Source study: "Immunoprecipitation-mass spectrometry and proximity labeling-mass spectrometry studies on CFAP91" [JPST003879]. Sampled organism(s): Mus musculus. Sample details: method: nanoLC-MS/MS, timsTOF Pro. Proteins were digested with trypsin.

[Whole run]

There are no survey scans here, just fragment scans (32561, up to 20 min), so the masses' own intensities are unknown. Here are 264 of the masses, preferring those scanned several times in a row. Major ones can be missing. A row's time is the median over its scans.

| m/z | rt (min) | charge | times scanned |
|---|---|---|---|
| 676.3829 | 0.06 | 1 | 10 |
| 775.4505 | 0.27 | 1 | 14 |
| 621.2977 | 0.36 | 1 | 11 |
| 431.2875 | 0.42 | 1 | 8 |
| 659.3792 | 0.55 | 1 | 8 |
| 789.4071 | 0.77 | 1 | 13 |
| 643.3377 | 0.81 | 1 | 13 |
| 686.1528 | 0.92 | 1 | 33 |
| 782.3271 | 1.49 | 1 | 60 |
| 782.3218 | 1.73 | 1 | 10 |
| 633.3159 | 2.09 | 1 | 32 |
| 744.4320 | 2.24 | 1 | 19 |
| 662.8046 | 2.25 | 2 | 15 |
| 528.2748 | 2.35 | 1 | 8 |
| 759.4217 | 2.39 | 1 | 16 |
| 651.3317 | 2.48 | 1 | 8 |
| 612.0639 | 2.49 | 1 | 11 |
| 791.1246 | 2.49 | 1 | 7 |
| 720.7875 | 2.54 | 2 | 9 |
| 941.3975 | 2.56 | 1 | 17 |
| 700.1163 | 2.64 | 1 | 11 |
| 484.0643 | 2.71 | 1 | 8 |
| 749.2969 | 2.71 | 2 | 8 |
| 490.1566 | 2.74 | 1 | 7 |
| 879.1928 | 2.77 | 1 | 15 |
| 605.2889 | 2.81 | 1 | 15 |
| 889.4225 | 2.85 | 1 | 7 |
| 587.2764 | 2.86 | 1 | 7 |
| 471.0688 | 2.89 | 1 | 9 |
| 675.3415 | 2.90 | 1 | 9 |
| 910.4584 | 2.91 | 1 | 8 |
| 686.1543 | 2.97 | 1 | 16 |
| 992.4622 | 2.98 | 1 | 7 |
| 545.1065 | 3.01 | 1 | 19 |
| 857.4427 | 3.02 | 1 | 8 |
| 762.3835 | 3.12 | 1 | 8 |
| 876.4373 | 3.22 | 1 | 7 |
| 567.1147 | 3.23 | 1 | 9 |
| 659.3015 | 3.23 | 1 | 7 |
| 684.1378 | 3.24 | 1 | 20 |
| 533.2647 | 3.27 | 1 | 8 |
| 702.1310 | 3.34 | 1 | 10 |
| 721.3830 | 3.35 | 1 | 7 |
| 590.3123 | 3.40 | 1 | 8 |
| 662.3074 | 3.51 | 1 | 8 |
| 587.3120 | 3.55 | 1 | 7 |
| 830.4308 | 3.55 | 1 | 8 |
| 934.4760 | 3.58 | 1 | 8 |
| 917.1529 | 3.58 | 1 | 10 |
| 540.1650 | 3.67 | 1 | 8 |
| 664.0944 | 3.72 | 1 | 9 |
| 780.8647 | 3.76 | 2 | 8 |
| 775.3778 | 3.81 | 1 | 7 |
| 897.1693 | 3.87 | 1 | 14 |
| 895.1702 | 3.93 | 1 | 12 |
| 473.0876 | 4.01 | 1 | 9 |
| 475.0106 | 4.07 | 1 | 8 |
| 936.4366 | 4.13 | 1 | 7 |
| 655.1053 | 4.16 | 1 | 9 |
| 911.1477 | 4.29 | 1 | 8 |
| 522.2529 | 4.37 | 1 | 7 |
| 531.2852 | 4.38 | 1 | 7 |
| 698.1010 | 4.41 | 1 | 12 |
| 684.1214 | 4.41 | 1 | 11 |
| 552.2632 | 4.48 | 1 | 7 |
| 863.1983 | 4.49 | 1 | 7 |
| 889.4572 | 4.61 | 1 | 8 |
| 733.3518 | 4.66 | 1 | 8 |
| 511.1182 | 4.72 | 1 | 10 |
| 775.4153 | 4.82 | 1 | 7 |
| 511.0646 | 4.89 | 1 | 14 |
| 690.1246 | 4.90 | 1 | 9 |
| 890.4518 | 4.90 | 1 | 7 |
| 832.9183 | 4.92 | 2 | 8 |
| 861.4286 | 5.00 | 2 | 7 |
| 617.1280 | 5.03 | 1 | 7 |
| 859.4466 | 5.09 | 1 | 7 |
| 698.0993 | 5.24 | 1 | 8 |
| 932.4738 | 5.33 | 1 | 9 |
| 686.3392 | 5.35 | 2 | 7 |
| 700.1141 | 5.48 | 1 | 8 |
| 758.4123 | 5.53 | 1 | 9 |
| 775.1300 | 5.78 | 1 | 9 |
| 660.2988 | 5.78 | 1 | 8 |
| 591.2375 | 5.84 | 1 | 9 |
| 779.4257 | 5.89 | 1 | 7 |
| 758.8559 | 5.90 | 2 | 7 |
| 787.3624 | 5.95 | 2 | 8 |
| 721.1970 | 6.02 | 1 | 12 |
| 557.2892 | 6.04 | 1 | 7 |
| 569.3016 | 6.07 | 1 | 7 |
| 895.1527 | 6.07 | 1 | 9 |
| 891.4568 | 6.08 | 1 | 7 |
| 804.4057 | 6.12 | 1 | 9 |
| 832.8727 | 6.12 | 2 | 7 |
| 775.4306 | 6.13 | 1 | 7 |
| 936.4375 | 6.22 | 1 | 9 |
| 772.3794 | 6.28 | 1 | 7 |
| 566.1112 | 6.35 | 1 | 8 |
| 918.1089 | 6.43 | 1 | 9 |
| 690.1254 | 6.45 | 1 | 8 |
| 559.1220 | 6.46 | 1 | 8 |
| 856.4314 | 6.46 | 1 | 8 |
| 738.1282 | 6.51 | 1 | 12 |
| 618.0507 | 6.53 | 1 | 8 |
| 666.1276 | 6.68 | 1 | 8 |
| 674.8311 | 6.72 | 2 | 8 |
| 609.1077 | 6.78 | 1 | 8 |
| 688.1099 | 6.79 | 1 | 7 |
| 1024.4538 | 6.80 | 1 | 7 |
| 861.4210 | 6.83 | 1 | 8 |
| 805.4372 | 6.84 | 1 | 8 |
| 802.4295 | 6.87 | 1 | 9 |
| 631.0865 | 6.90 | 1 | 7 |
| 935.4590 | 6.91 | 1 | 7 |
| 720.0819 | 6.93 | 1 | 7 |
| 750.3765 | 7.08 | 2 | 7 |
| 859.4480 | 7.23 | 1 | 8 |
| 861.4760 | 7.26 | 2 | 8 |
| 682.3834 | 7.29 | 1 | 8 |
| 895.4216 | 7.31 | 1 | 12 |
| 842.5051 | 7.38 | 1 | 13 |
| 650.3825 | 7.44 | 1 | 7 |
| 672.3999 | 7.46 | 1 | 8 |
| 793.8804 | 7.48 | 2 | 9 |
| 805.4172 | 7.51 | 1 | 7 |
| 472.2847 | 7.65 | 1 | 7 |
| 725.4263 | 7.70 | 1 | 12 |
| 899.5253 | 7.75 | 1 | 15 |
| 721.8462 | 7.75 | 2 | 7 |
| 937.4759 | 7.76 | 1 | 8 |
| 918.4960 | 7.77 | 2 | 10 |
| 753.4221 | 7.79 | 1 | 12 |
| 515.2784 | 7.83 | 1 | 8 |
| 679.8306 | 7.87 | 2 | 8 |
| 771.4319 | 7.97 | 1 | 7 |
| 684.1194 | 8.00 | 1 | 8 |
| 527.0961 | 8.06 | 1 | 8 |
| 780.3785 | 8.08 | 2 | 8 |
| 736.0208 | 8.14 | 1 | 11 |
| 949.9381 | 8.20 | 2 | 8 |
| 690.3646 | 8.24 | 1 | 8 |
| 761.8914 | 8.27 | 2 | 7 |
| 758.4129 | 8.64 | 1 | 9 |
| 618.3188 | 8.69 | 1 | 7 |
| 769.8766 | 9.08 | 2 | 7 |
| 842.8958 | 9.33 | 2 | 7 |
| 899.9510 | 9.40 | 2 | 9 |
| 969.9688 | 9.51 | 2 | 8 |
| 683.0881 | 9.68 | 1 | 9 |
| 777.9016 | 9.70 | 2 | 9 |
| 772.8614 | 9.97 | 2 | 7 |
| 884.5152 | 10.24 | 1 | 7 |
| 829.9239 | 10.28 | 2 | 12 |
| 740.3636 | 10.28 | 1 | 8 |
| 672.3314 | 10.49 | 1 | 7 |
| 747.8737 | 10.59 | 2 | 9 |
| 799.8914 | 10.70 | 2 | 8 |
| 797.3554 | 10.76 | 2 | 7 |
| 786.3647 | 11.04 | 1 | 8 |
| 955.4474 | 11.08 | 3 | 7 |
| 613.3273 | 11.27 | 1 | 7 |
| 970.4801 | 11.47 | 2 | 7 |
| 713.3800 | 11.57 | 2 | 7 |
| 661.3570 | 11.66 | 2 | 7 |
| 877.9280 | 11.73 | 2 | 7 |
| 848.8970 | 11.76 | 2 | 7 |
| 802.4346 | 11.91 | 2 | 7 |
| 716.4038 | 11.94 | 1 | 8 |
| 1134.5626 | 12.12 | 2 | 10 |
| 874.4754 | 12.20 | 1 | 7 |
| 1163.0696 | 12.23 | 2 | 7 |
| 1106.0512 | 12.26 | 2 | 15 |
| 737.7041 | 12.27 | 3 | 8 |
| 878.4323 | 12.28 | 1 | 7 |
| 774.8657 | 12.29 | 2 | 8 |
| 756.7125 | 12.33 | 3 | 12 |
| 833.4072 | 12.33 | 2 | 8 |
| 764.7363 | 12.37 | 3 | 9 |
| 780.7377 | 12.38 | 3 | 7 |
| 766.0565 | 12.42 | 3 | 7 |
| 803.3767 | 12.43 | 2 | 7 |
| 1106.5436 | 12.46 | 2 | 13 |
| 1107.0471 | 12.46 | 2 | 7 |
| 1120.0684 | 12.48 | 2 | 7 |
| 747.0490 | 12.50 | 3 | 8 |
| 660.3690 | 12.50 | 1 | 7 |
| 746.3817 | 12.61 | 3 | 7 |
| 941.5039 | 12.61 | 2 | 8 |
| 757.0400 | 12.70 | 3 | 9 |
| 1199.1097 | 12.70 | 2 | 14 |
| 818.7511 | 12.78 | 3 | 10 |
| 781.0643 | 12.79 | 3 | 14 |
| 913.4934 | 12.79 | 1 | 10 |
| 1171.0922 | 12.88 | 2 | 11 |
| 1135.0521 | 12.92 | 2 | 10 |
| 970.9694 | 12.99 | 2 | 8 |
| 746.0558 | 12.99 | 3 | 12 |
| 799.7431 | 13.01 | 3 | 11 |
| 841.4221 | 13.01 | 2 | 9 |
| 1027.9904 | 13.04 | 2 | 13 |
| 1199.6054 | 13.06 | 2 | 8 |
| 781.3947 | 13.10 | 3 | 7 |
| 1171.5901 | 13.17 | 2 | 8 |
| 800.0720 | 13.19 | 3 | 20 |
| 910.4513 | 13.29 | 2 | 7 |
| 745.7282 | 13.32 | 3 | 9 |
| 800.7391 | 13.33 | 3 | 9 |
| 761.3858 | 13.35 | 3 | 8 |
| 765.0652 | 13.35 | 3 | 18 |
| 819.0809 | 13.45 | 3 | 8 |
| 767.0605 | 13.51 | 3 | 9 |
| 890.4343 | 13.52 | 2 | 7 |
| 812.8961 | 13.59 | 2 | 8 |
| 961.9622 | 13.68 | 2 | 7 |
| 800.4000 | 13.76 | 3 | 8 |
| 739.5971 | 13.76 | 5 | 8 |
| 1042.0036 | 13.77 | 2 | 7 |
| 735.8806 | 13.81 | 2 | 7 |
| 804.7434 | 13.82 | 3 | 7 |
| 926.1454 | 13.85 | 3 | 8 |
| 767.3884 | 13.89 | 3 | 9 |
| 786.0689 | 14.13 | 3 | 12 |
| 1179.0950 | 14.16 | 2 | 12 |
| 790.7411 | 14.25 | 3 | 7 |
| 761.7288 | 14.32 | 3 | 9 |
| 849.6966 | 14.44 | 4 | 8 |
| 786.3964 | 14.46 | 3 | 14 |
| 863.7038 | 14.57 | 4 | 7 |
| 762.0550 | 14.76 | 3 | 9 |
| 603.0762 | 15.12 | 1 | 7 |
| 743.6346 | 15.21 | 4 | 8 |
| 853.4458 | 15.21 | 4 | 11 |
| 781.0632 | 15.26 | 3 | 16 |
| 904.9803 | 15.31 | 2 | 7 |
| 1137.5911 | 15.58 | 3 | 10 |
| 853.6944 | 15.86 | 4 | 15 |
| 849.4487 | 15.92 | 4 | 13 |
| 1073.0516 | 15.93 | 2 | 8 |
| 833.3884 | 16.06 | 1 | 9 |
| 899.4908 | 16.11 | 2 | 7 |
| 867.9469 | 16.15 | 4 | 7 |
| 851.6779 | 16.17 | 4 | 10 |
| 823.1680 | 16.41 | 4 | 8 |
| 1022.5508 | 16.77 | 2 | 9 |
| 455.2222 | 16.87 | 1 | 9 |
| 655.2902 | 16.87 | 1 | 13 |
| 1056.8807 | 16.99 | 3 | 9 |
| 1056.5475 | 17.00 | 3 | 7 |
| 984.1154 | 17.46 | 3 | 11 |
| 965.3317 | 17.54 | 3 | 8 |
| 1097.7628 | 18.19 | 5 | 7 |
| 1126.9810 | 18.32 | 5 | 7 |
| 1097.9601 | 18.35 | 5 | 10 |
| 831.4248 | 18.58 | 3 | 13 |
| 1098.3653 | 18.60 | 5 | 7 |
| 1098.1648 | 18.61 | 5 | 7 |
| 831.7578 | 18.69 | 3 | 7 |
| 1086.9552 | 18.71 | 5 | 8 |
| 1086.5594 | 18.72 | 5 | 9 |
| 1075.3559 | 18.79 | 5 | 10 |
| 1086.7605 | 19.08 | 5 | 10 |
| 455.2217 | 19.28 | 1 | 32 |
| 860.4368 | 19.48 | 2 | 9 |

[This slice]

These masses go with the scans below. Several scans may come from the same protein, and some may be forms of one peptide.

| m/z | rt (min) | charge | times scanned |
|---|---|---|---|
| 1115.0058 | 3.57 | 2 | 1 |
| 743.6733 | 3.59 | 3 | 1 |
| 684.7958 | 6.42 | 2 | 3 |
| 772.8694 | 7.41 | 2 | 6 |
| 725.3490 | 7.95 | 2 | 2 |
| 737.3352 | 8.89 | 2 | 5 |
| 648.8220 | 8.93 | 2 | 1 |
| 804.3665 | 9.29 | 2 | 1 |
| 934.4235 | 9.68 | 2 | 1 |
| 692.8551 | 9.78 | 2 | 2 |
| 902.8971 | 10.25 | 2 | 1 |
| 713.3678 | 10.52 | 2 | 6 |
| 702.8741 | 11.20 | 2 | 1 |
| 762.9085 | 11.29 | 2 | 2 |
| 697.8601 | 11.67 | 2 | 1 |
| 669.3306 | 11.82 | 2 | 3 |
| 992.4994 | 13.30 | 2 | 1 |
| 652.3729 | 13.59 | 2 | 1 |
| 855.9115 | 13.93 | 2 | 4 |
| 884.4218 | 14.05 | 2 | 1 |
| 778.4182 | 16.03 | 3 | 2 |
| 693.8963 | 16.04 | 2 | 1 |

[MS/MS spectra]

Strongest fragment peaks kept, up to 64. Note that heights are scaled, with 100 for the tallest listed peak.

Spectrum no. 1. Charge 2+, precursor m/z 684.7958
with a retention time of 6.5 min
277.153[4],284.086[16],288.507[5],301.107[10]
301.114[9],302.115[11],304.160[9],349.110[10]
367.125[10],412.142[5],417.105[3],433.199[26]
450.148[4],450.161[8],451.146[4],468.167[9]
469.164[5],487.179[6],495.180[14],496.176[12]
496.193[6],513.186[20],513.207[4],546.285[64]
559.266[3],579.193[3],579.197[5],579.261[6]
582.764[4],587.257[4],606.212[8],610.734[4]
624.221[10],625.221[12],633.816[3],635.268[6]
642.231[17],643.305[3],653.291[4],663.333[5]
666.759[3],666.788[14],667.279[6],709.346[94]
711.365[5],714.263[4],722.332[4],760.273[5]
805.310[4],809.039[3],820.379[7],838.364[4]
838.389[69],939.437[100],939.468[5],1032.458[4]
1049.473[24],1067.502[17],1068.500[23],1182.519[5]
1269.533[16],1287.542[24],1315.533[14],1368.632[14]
Assignment: (+57.02)-EDQTEYLEER
Confidence: 0.55
Could also be: E(+57.02)DQTEYLEER (prob. 0.30)
From: Heat shock protein HSP 90-alpha (Hsp90aa1, P07901) (or a close relative)
Fragment assignments (best match): int. YL at 277.153, b2-H2O at 284.086, y2 at 304.160, b3-H2O at 412.142, y3 at 433.199, b4-H2O at 513.186, y4 at 546.285, y9-H2O²⁺ at 582.764, b5-H2O at 642.231, y5 at 709.346, y6-H2O at 820.379, y6 at 838.389, y7 at 939.437, y8 at 1067.502, y9 at 1182.519

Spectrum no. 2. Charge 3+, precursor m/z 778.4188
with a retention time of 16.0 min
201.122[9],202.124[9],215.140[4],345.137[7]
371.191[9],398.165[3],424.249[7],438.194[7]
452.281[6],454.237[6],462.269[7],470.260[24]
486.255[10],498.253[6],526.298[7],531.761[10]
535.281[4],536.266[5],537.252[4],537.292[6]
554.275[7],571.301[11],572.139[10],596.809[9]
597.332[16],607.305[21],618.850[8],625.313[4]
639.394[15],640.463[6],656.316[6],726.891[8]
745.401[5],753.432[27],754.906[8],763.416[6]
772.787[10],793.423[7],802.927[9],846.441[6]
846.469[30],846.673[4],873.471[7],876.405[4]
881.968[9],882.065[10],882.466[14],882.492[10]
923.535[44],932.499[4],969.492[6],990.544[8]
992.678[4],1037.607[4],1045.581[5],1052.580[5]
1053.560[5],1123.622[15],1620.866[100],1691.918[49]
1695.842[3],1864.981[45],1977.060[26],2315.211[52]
Assignment: QDLLTAAPASEIAEGLNLHTIR
Confidence: 0.99
Could also be: none found
From: ADP-ribosylation factor-like protein 3 (Arl3, Q9WUL7)
Fragment assignments: int. LT at 215.140, int. IAEG at 371.191, y8²⁺ at 462.269, b4 at 470.260, int. PASEI at 498.253, b5-NH3 at 554.275, b5 at 571.301, y11²⁺ at 618.850, b6-NH3 at 625.313, y5 at 639.394, y13²⁺ at 726.891, y6 at 753.432, b8-NH3 at 793.423, y16²⁺ at 846.469, y17-NH3²⁺ at 873.471, y17²⁺ at 881.968, y17²⁺ iso1 at 882.466, y8 at 923.535, y18²⁺ at 932.499, y20²⁺ at 1045.581, y9 at 1052.580, y10 at 1123.622, y15 at 1620.866, y16 at 1691.918, y19 at 1977.060

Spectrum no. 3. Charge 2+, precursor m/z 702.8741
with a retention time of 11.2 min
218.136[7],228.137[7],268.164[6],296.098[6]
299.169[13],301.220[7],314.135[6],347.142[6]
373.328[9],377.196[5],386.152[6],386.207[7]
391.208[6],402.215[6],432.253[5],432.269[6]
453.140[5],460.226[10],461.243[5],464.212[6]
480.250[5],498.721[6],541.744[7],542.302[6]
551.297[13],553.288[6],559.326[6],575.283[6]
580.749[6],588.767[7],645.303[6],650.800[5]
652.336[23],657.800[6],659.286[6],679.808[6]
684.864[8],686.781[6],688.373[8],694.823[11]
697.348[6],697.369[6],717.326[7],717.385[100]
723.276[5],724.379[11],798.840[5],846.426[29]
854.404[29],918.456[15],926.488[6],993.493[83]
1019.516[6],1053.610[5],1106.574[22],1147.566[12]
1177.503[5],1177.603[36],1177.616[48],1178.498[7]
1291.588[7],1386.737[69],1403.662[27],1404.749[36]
Assignment: QVAIFEPSGSTLR
Confidence: 0.90
Could also be: none found
From: Intraflagellar transport protein 140 homolog (Ift140, E9PY46)
Fragment assignments: b2 at 228.137, b3 at 299.169, int. EPS at 314.135, b5 at 559.326, y7 at 717.385, y8 at 846.426, y9 at 993.493, y10 at 1106.574, y11 at 1177.616, p at 1404.749

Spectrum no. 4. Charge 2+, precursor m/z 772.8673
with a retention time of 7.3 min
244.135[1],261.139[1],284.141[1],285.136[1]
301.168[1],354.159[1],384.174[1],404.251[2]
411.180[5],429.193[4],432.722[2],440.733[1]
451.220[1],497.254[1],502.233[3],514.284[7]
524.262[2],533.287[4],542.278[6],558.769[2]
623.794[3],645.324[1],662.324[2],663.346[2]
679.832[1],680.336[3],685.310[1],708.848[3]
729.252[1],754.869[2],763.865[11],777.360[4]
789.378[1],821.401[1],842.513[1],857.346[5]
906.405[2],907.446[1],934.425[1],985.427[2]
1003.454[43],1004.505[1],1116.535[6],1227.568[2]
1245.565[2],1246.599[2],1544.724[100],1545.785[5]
Assignment: EGLELPEDEEEKK
Confidence: 0.99
Could also be: none found
From: Heat shock protein HSP 90-alpha (Hsp90aa1, P07901) (or a close relative)
Fragment assignments: y3 at 404.251, b4-H2O at 411.180, b4 at 429.193, y8²⁺ at 502.233, a5 at 514.284, b5-H2O at 524.262, y4 at 533.287, b5 at 542.278, y9²⁺ at 558.769, y5 at 662.324, y11²⁺ at 679.832, int. PEDEEE at 729.252, p-H2O²⁺ at 763.865, y6 at 777.360, y7 at 906.405, y8-H2O at 985.427, y8 at 1003.454, y9 at 1116.535, y10-H2O at 1227.568, y10 at 1245.565, p at 1544.724

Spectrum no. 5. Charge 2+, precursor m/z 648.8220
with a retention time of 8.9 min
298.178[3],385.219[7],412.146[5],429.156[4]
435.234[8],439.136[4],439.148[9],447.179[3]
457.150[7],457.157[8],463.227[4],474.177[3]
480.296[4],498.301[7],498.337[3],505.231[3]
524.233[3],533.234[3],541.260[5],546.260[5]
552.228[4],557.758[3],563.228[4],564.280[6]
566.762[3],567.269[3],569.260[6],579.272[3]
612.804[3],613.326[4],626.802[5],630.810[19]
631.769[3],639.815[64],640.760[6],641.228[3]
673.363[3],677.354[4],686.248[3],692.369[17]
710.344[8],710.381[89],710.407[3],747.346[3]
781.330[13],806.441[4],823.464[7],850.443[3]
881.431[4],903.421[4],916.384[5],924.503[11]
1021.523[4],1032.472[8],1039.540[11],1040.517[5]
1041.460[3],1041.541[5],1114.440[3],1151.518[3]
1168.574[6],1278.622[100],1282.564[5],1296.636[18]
Assignment: QEDTLPDLHTK
Confidence: 0.99
Could also be: none found
From: Basigin (Bsg, P18572)
Fragment assignments: y3 at 385.219, b4-NH3 at 457.157, int. PDLH at 463.227, b4 at 474.177, y4-H2O at 480.296, y4 at 498.301, b10-H2O²⁺ at 566.762, b10-H2O²⁺ iso1 at 567.269, b5-H2O at 569.260, y5 at 613.326, p-H2O²⁺ at 639.815, y6-H2O at 692.369, y6 at 710.381, b7-H2O at 781.330, y7-NH3 at 806.441, y7 at 823.464, y8 at 924.503, y9-H2O at 1021.523, b9-NH3 at 1032.472, y9 at 1039.540, y10 at 1168.574, p at 1296.636

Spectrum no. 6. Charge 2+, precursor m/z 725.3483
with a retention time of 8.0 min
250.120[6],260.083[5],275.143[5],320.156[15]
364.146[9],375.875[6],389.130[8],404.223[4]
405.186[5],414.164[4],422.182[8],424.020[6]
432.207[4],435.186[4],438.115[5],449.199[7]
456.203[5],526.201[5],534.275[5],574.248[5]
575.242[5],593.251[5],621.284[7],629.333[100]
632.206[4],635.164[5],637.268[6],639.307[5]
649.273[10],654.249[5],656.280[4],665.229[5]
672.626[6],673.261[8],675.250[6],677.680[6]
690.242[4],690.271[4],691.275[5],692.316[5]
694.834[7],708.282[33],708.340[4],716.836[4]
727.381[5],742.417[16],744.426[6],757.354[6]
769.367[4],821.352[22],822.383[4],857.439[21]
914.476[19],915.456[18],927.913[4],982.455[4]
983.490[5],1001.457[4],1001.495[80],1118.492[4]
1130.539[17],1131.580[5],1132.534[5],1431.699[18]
Assignment: TAFESGDIPQAASR
Confidence: 0.99
Could also be: none found
From: Immunity related GTPase cinema (Irgc, D3Z720)
Fragment assignments: b3 at 320.156, int. FES at 364.146, int. ESGD at 389.130, y4 at 404.223, int. AFES at 435.186, b4 at 449.199, b6-H2O at 575.242, b6 at 593.251, y6 at 629.333, y12²⁺ at 639.307, b7-H2O at 690.271, b7 at 708.282, p-NH3²⁺ at 716.836, y7 at 742.417, b8 at 821.352, y8 at 857.439, y9 at 914.476, y10-H2O at 983.490, y10 at 1001.495, y11 at 1130.539

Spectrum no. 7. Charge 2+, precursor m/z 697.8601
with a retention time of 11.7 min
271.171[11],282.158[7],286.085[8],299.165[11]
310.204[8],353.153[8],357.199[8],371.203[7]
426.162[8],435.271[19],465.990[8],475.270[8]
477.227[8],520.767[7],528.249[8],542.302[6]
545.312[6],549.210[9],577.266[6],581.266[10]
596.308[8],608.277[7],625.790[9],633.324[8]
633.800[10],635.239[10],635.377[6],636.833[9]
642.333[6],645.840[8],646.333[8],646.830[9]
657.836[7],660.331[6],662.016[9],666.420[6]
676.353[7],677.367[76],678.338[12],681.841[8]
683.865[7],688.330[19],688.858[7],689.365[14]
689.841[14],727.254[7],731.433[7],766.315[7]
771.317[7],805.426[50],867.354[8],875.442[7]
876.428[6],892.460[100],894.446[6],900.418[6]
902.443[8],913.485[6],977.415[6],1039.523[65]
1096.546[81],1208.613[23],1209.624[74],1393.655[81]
Assignment: NAIGFSQGGQFLR
Confidence: 0.99
Could also be: none found
From: Palmitoyl-protein thioesterase 1 (Ppt1, O88531)
Fragment assignments: a3 at 271.171, b3 at 299.165, y3 at 435.271, y4-H2O at 545.312, y11-H2O²⁺ at 596.308, y6 at 677.367, p-H2O²⁺ at 688.858, y7 at 805.426, y8 at 892.460, y9 at 1039.523, y10 at 1096.546, y11 at 1209.624

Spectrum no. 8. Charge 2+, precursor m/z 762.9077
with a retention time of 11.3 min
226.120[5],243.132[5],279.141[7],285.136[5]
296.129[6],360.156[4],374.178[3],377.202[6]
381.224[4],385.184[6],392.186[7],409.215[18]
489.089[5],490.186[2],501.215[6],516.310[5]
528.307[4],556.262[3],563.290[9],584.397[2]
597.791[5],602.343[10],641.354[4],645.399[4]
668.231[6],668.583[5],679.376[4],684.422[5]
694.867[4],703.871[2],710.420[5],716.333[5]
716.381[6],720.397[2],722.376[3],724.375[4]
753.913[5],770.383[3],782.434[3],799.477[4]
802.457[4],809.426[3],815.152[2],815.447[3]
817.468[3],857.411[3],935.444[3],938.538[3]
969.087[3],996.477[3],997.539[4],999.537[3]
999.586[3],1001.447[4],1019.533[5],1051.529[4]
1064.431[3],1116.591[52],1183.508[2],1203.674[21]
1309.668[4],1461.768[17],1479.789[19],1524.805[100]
Assignment: (+57.02)-THLPGFVEQAGALK
Confidence: 0.55
Could also be: TH(+57.02)LPGFVEQAGALK (prob. 0.15)
From: Peroxiredoxin-5, mitochondrial (Prdx5, P99029), if the peptide is right
Fragment assignments (best match): b2 at 296.129, a3 at 381.224, b3 at 409.215, b5 at 563.290, b11²⁺ at 597.791, y7 at 716.381, p-H2O²⁺ at 753.913, b7 at 809.426, y8 at 815.447, y10 at 1019.533, y11 at 1116.591, p at 1524.805

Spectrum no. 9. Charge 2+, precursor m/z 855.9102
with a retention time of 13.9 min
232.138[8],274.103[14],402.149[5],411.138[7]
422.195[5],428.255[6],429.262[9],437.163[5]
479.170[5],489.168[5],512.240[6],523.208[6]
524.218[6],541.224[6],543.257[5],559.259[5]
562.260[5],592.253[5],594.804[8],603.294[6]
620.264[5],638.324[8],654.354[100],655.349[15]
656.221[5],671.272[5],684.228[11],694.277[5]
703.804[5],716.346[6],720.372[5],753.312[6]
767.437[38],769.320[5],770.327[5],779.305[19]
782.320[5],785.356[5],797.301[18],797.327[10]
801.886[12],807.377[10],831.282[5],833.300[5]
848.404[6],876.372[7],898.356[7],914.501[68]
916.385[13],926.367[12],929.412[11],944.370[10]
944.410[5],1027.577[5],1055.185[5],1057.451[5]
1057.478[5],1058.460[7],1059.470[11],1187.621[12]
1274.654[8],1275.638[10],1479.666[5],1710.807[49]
Assignment: SGEYSC(+57.02)IFLPEPVGR
Confidence: 0.99
Could also be: none found
From: Basigin (Bsg, P18572)
Fragment assignments: y2 at 232.138, b3 at 274.103, y4 at 428.255, b4 at 437.163, y6 at 654.354, b6 at 684.228, y7 at 767.437, b7-H2O at 779.305, b7 at 797.301, y8 at 914.501, a8 at 916.385, b8-H2O at 926.367, b8 at 944.370, y9 at 1027.577, b9 at 1057.478, y10 at 1187.621, y11 at 1274.654, b13 at 1479.666, p at 1710.807

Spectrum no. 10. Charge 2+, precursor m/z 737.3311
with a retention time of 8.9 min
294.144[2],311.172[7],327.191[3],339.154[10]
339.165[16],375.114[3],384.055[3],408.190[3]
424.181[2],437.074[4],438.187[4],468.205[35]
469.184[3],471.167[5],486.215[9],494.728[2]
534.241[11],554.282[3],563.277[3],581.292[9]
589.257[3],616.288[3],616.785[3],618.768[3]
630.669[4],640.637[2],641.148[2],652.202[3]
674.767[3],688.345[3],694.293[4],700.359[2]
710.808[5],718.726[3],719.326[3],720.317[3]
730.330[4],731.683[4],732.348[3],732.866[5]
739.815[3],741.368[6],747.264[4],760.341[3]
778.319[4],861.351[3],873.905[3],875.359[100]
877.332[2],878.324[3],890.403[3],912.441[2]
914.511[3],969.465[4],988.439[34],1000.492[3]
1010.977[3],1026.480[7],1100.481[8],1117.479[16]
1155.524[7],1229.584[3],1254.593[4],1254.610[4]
Assignment: E(+57.02)GLELPEDEEEK
Confidence: 0.15
Could also be: (+57.02)-EGLELPEDEEEK (prob. 0.10)
From: Heat shock protein HSP 90-alpha (Hsp90aa1, P07901) (or a close relative), if the peptide is right
Fragment assignments (best match): b3-H2O at 339.165, y7²⁺ at 438.187, b4-H2O at 468.205, b4 at 486.215, y8²⁺ at 494.728, y4 at 534.241, b5-H2O at 581.292, y6 at 778.319, y7 at 875.359, y8 at 988.439, y9-NH3 at 1100.481, y9 at 1117.479

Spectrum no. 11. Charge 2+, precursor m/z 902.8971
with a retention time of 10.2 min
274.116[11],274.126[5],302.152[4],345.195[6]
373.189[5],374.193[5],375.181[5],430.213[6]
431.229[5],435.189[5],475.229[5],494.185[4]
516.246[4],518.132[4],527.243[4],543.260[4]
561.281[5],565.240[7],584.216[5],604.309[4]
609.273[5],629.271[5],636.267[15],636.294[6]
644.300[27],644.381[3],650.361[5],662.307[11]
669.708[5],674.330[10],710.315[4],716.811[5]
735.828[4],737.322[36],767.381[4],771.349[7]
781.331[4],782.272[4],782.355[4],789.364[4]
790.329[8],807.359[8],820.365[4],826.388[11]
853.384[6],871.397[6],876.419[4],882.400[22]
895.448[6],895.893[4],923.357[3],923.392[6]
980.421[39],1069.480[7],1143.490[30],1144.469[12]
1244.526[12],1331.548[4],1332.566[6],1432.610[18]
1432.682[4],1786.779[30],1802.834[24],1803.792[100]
Assignment: C(+57.02)IVTSTYGWTANM(+15.99)ER
Confidence: 0.99
Could also be: none found
From: Heat shock protein HSP 90-alpha (Hsp90aa1, P07901) (or a close relative)
Fragment assignments: b2 at 274.126, a3 at 345.195, b3 at 373.189, b5-H2O at 543.260, b5 at 561.281, y4 at 565.240, y5 at 636.267, b6-H2O at 644.300, b6 at 662.307, y12²⁺ at 716.811, y6 at 737.322, b7-H2O at 807.359, b8 at 882.400, y7 at 923.392, y8 at 980.421, y9 at 1143.490, y10 at 1244.526, y11 at 1331.548, y12 at 1432.610

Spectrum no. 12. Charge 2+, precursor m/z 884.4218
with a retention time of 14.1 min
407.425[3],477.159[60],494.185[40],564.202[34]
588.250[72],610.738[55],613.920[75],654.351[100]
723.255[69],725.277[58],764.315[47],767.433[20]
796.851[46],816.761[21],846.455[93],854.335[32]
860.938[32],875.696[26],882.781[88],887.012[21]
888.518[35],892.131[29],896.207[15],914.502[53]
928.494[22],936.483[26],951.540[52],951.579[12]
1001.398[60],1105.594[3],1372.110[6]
Assignment: (+57.02)-SGEYSC(+57.02)IFLPEPVGR
Confidence: 0.30
Could also be: none found
From: Basigin (Bsg, P18572), if the peptide is right
Fragment assignments: b4 at 494.185, y6 at 654.351, y7 at 767.433, b7 at 854.335, y8 at 914.502, b8 at 1001.398

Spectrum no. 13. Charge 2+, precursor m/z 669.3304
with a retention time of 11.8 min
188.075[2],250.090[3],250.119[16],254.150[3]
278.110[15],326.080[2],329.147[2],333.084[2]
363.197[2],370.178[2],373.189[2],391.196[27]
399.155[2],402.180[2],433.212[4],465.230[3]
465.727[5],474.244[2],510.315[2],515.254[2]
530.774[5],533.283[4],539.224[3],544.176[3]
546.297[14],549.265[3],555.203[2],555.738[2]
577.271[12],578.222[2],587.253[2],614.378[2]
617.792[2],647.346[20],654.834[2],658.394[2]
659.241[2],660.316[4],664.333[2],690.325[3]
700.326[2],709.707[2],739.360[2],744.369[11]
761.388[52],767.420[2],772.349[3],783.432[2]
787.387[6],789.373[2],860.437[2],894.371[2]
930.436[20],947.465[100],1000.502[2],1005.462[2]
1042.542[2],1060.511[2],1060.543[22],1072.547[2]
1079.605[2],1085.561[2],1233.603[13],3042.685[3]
Assignment: NYIWNTLNSGR
Confidence: 0.99
Could also be: none found
From: Citrate synthase (Csl, Q80X68)
Fragment assignments: a2 at 250.119, b2 at 278.110, a3 at 363.197, b3-H2O at 373.189, b3 at 391.196, y4 at 433.212, y8-H2O²⁺ at 465.230, y8-NH3²⁺ at 465.727, y8²⁺ at 474.244, y9²⁺ at 530.774, y5 at 546.297, b4 at 577.271, y6 at 647.346, p-H2O²⁺ at 660.316, y7-NH3 at 744.369, y7 at 761.388, y8-NH3 at 930.436, y8 at 947.465, y9-H2O at 1042.542, y9 at 1060.543

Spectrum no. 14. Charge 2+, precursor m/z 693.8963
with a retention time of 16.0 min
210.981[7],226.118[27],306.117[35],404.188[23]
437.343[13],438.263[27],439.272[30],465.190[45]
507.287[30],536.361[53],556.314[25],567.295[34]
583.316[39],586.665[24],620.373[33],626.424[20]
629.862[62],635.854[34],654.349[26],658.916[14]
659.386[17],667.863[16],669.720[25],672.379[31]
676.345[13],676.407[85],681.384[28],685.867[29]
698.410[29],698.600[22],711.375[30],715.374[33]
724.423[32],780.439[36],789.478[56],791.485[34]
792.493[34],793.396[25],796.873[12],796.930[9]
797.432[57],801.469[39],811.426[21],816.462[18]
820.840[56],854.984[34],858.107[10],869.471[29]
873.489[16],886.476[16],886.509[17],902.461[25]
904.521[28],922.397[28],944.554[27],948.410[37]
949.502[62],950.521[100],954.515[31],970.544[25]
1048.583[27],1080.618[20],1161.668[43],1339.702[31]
Assignment: (+57.02)-APLVC(+57.02)LPVFVSK
Confidence: 0.55
Could also be: none found
From: Ester hydrolase C11orf54 homolog (Q91V76), if the peptide is right
Fragment assignments: b2 at 226.118, b4 at 438.263, y11²⁺ at 629.862, y6-NH3 at 659.386, y6 at 676.407, b6 at 711.375, y7 at 789.478, y8 at 949.502, y9 at 1048.583, y10 at 1161.668

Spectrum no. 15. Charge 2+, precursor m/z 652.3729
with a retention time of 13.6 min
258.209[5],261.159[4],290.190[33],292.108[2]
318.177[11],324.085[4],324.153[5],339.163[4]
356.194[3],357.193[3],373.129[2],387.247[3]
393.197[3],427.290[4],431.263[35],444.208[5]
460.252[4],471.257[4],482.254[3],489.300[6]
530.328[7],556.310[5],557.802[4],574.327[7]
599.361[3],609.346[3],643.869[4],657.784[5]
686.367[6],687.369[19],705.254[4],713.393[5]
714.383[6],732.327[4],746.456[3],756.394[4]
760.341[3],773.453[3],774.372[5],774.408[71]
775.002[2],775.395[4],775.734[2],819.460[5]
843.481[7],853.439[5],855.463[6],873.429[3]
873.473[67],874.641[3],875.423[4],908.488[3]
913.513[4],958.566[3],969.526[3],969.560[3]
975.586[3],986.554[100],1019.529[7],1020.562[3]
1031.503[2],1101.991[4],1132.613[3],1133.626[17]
Assignment: (+57.02)-IFLVSNLSPTR
Confidence: 0.85
Could also be: none found
From: Immunity related GTPase cinema (Irgc, D3Z720)
Fragment assignments: int. FL at 261.159, a2 at 290.190, b2 at 318.177, y3-NH3 at 356.194, b3 at 431.263, y4 at 460.252, b4 at 530.328, y5-NH3 at 556.310, b5-H2O at 599.361, p-NH3²⁺ at 643.869, y6 at 687.369, b6-H2O at 713.393, b6-NH3 at 714.383, y7-H2O at 756.394, y7 at 774.408, y8-H2O at 855.463, y8 at 873.473, b8-H2O at 913.513, y9-NH3 at 969.526, y9 at 986.554, y10 at 1133.626

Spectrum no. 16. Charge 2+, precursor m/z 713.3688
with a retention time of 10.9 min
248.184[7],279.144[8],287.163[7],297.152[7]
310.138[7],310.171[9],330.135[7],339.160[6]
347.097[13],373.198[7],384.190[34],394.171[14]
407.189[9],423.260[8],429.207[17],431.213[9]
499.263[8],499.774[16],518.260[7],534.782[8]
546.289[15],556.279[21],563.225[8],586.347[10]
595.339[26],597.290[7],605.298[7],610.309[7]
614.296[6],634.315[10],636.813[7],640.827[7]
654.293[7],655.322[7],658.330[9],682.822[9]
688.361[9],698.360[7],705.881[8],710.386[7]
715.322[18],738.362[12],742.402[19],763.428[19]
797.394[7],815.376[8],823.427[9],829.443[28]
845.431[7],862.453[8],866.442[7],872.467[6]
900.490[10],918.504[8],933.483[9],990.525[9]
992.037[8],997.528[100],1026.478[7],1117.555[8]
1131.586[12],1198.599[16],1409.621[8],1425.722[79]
Assignment: VAGSNPASFTALYK
Confidence: 0.99
Could also be: none found
From: MAGE family member A13 (Magea13, Q99PA7)
Fragment assignments: b4-H2O at 297.152, y2 at 310.171, int. AGSN at 330.135, int. ASFT at 407.189, y3 at 423.260, b5 at 429.207, y9²⁺ at 499.263, y10²⁺ at 556.279, y5 at 595.339, b7 at 597.290, y13-NH3²⁺ at 655.322, y6 at 742.402, y7 at 829.443, y8 at 900.490, y9 at 997.528, y11 at 1198.599, p at 1425.722

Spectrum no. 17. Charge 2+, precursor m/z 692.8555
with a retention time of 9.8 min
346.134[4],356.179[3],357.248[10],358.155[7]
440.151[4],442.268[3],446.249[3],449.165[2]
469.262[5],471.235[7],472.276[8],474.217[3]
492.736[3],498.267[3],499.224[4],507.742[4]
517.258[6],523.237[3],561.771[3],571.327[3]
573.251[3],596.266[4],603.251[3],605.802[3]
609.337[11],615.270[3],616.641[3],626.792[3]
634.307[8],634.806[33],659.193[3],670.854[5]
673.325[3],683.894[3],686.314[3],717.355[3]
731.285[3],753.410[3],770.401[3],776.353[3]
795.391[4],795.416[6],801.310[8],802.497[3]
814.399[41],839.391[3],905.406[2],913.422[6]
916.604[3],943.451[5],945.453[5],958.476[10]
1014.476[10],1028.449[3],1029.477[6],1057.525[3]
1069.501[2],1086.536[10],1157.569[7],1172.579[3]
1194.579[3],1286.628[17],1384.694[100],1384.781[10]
Assignment: VQAQYWHDPIK
Confidence: 0.99
Could also be: none found
From: Palmitoyl-protein thioesterase 1 (Ppt1, O88531)
Fragment assignments: y3 at 357.248, y7-NH3²⁺ at 471.235, y4 at 472.276, y5 at 609.337, int. QYWH at 615.270, y10-H2O²⁺ at 634.307, y10-NH3²⁺ at 634.806, y6 at 795.416, b7 at 913.422, y7 at 958.476, b8 at 1028.449, y8-NH3 at 1069.501, y8 at 1086.536, y9 at 1157.569, p at 1384.694

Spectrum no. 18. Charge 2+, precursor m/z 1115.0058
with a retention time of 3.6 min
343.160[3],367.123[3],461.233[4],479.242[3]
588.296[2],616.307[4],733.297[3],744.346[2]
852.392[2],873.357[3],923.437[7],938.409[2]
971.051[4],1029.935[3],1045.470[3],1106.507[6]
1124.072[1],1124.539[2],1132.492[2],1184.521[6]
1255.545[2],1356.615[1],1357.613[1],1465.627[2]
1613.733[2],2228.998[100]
Assignment: VAAAESSQETASSSASSQASASSK
Confidence: 0.90
Could also be: none found
From: MAGE family member A13 (Magea13, Q99PA7)
Fragment assignments: int. AAAE at 343.160, y5-H2O at 461.233, y5 at 479.242, b8 at 744.346, y9 at 852.392, y10 at 923.437, y22²⁺ at 1029.935, b11 at 1045.470, b12 at 1132.492, y13 at 1184.521, y14 at 1255.545, y15 at 1356.615, y15 iso1 at 1357.613, y17 at 1613.733, p at 2228.998

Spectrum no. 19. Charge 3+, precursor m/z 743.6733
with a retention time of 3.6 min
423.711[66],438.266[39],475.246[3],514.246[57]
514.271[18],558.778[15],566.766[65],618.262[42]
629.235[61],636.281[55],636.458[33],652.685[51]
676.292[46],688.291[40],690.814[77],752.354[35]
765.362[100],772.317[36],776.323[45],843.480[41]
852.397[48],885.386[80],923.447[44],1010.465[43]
Assignment: VAAAESSQETASSSASSQASASSK
Confidence: 0.60
Could also be: none found
From: MAGE family member A13 (Magea13, Q99PA7), if the peptide is right
Fragment assignments: y8 at 765.362, y9 at 852.397, y19-H2O²⁺ at 885.386, y10 at 923.447, y11 at 1010.465

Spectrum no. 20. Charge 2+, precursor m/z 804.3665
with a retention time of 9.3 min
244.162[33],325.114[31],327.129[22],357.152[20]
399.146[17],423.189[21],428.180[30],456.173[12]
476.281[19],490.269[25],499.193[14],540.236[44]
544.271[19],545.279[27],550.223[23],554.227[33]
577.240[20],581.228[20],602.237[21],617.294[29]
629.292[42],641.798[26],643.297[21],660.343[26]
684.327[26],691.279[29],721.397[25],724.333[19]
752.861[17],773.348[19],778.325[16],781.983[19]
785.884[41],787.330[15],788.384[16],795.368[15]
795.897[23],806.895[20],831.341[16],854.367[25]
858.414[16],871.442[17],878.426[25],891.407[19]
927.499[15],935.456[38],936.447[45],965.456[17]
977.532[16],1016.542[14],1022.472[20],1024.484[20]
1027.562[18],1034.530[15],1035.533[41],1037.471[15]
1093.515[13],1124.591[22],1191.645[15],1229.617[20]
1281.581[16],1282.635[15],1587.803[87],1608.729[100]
Assignment: YYTSASGDEM(+57.02)VSLK
Confidence: 0.25
Could also be: YYTSASGDE(+57.02)MVSLK (prob. 0.10); YYTSASGD(+57.02)EMVSLK (prob. 0.05)
From: Heat shock protein HSP 90-alpha (Hsp90aa1, P07901), if the peptide is right
Fragment assignments (best match): b2 at 327.129, b3 at 428.180, p-H2O²⁺ at 795.368, y7 at 878.426, y8 at 935.456, y9 at 1022.472, y10 at 1093.515, y12 at 1281.581

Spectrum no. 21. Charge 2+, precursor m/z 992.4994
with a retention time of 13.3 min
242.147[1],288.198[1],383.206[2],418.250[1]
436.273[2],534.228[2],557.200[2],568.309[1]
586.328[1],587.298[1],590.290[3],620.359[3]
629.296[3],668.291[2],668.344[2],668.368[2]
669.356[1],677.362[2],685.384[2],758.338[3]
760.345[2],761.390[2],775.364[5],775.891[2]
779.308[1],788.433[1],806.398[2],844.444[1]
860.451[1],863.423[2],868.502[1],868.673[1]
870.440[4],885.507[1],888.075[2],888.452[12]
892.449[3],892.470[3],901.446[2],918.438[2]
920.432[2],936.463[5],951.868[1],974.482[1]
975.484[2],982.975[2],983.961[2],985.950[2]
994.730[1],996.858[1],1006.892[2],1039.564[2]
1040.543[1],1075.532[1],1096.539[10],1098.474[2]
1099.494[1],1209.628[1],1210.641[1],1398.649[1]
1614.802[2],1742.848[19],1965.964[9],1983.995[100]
Relative to scan 7, the neutral mass is about 589.28 Da heavier. The peaks in common include scan 7's y6, y8, y10 and y11. Shifted by that mass: that scan's b3 to 888.452 (b8 here).
Assignment: LQQGYNAIGFSQGGQFLR
Confidence: 0.99
Could also be: none found
From: Palmitoyl-protein thioesterase 1 (Ppt1, O88531)
Fragment assignments: b2 at 242.147, y2 at 288.198, y3-NH3 at 418.250, b5 at 590.290, y5 at 620.359, y6 at 677.362, b7-NH3 at 758.338, b7 at 775.364, a8 at 860.451, y16-NH3²⁺ at 863.423, b8-H2O at 870.440, b8 at 888.452, y8 at 892.470, b10-NH3 at 1075.532, y10 at 1096.539, y11 at 1209.628, y11 iso1 at 1210.641, y15 at 1614.802, y16 at 1742.848, p at 1983.995

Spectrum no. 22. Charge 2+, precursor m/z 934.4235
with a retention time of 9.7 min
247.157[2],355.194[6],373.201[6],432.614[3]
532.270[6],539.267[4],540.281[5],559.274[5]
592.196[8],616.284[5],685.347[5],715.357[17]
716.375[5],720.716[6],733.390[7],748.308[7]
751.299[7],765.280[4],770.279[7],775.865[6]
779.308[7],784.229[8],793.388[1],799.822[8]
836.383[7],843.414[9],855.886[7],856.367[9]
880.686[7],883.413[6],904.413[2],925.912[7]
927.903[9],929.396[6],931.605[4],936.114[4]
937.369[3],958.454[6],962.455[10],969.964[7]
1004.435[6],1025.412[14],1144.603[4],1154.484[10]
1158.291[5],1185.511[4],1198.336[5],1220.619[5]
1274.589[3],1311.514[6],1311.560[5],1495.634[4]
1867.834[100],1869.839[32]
Assignment: SALTGEGVQDGM(+15.99)NWVC(+57.02)K
Confidence: 0.40
Could also be: none found
From: ADP-ribosylation factor-like protein 3 (Arl3, Q9WUL7), if the peptide is right
Fragment assignments: b4-H2O at 355.194, b4 at 373.201, b6 at 559.274, b7 at 616.284, b8 at 715.357, y13²⁺ at 748.308, b9 at 843.414, p-NH3²⁺ at 925.912, b10 at 958.454, y8 at 1025.412, y13 at 1495.634

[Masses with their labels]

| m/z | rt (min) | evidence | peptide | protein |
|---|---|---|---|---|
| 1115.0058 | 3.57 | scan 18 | VAAAESSQETASSSASSQASASSK | Magea13 |
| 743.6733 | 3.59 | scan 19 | VAAAESSQETASSSASSQASASSK (uncertain) | Magea13, if the peptide is right |
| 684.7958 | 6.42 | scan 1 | (+57.02)-EDQTEYLEER (site uncertain) | Hsp90aa1 (or a close relative) |
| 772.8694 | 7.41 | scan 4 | EGLELPEDEEEKK | Hsp90aa1 (or a close relative) |
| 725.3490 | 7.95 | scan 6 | TAFESGDIPQAASR | Irgc |
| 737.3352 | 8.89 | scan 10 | E(+57.02)GLELPEDEEEK (only a guess) | Hsp90aa1 (or a close relative), if the peptide is right |
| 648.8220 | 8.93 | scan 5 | QEDTLPDLHTK | Bsg |
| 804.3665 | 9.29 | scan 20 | YYTSASGDEM(+57.02)VSLK (only a guess) | Hsp90aa1, if the peptide is right |
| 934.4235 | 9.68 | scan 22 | SALTGEGVQDGM(+15.99)NWVC(+57.02)K (only a guess) | Arl3, if the peptide is right |
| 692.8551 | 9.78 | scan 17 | VQAQYWHDPIK | Ppt1 |
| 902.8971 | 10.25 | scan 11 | C(+57.02)IVTSTYGWTANM(+15.99)ER | Hsp90aa1 (or a close relative) |
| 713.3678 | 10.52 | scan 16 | VAGSNPASFTALYK | Magea13 |
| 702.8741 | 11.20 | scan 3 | QVAIFEPSGSTLR | Ift140 |
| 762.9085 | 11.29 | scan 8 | (+57.02)-THLPGFVEQAGALK (uncertain) | Prdx5, if the peptide is right |
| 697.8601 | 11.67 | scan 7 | NAIGFSQGGQFLR | Ppt1 |
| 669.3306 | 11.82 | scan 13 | NYIWNTLNSGR | Csl |
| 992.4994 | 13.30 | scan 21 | LQQGYNAIGFSQGGQFLR | Ppt1 |
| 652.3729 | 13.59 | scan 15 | (+57.02)-IFLVSNLSPTR | Irgc |
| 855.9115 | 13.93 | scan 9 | SGEYSC(+57.02)IFLPEPVGR | Bsg |
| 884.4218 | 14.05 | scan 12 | (+57.02)-SGEYSC(+57.02)IFLPEPVGR (only a guess) | Bsg, if the peptide is right |
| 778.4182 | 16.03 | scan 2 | QDLLTAAPASEIAEGLNLHTIR | Arl3 |
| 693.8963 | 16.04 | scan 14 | (+57.02)-APLVC(+57.02)LPVFVSK (uncertain) | Ester hydrolase C11orf54 homolog (Q91V76), if the peptide is right |

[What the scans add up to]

- Scans 1, 4 and 11: 3 peptides of Heat shock protein HSP 90-alpha (Hsp90aa1, P07901). These scans cover residues 192-201, 548-560 and 599-613 of its 733 residues. Each could also come from a close relative. Scans 10 and 20 may belong here too.
- Scans 5 and 9: 2 peptides of Basigin (Bsg, P18572). These scans cover residues 179-189 and 198-212 of its 389 residues. Scan 12 may belong here too.
- Scans 6 and 15: 2 peptides of Immunity related GTPase cinema (Irgc, D3Z720). These scans cover residues 27-40 and 210-220 of its 463 residues.
- Scans 7, 17 and 21: 3 peptides of Palmitoyl-protein thioesterase 1 (Ppt1, O88531). These scans cover residues 105-122 and 181-191 of its 306 residues.
- Scans 16 and 18: 2 peptides of MAGE family member A13 (Magea13, Q99PA7). These scans cover residues 31-54 and 268-281 of its 320 residues. Scan 19 may belong here too.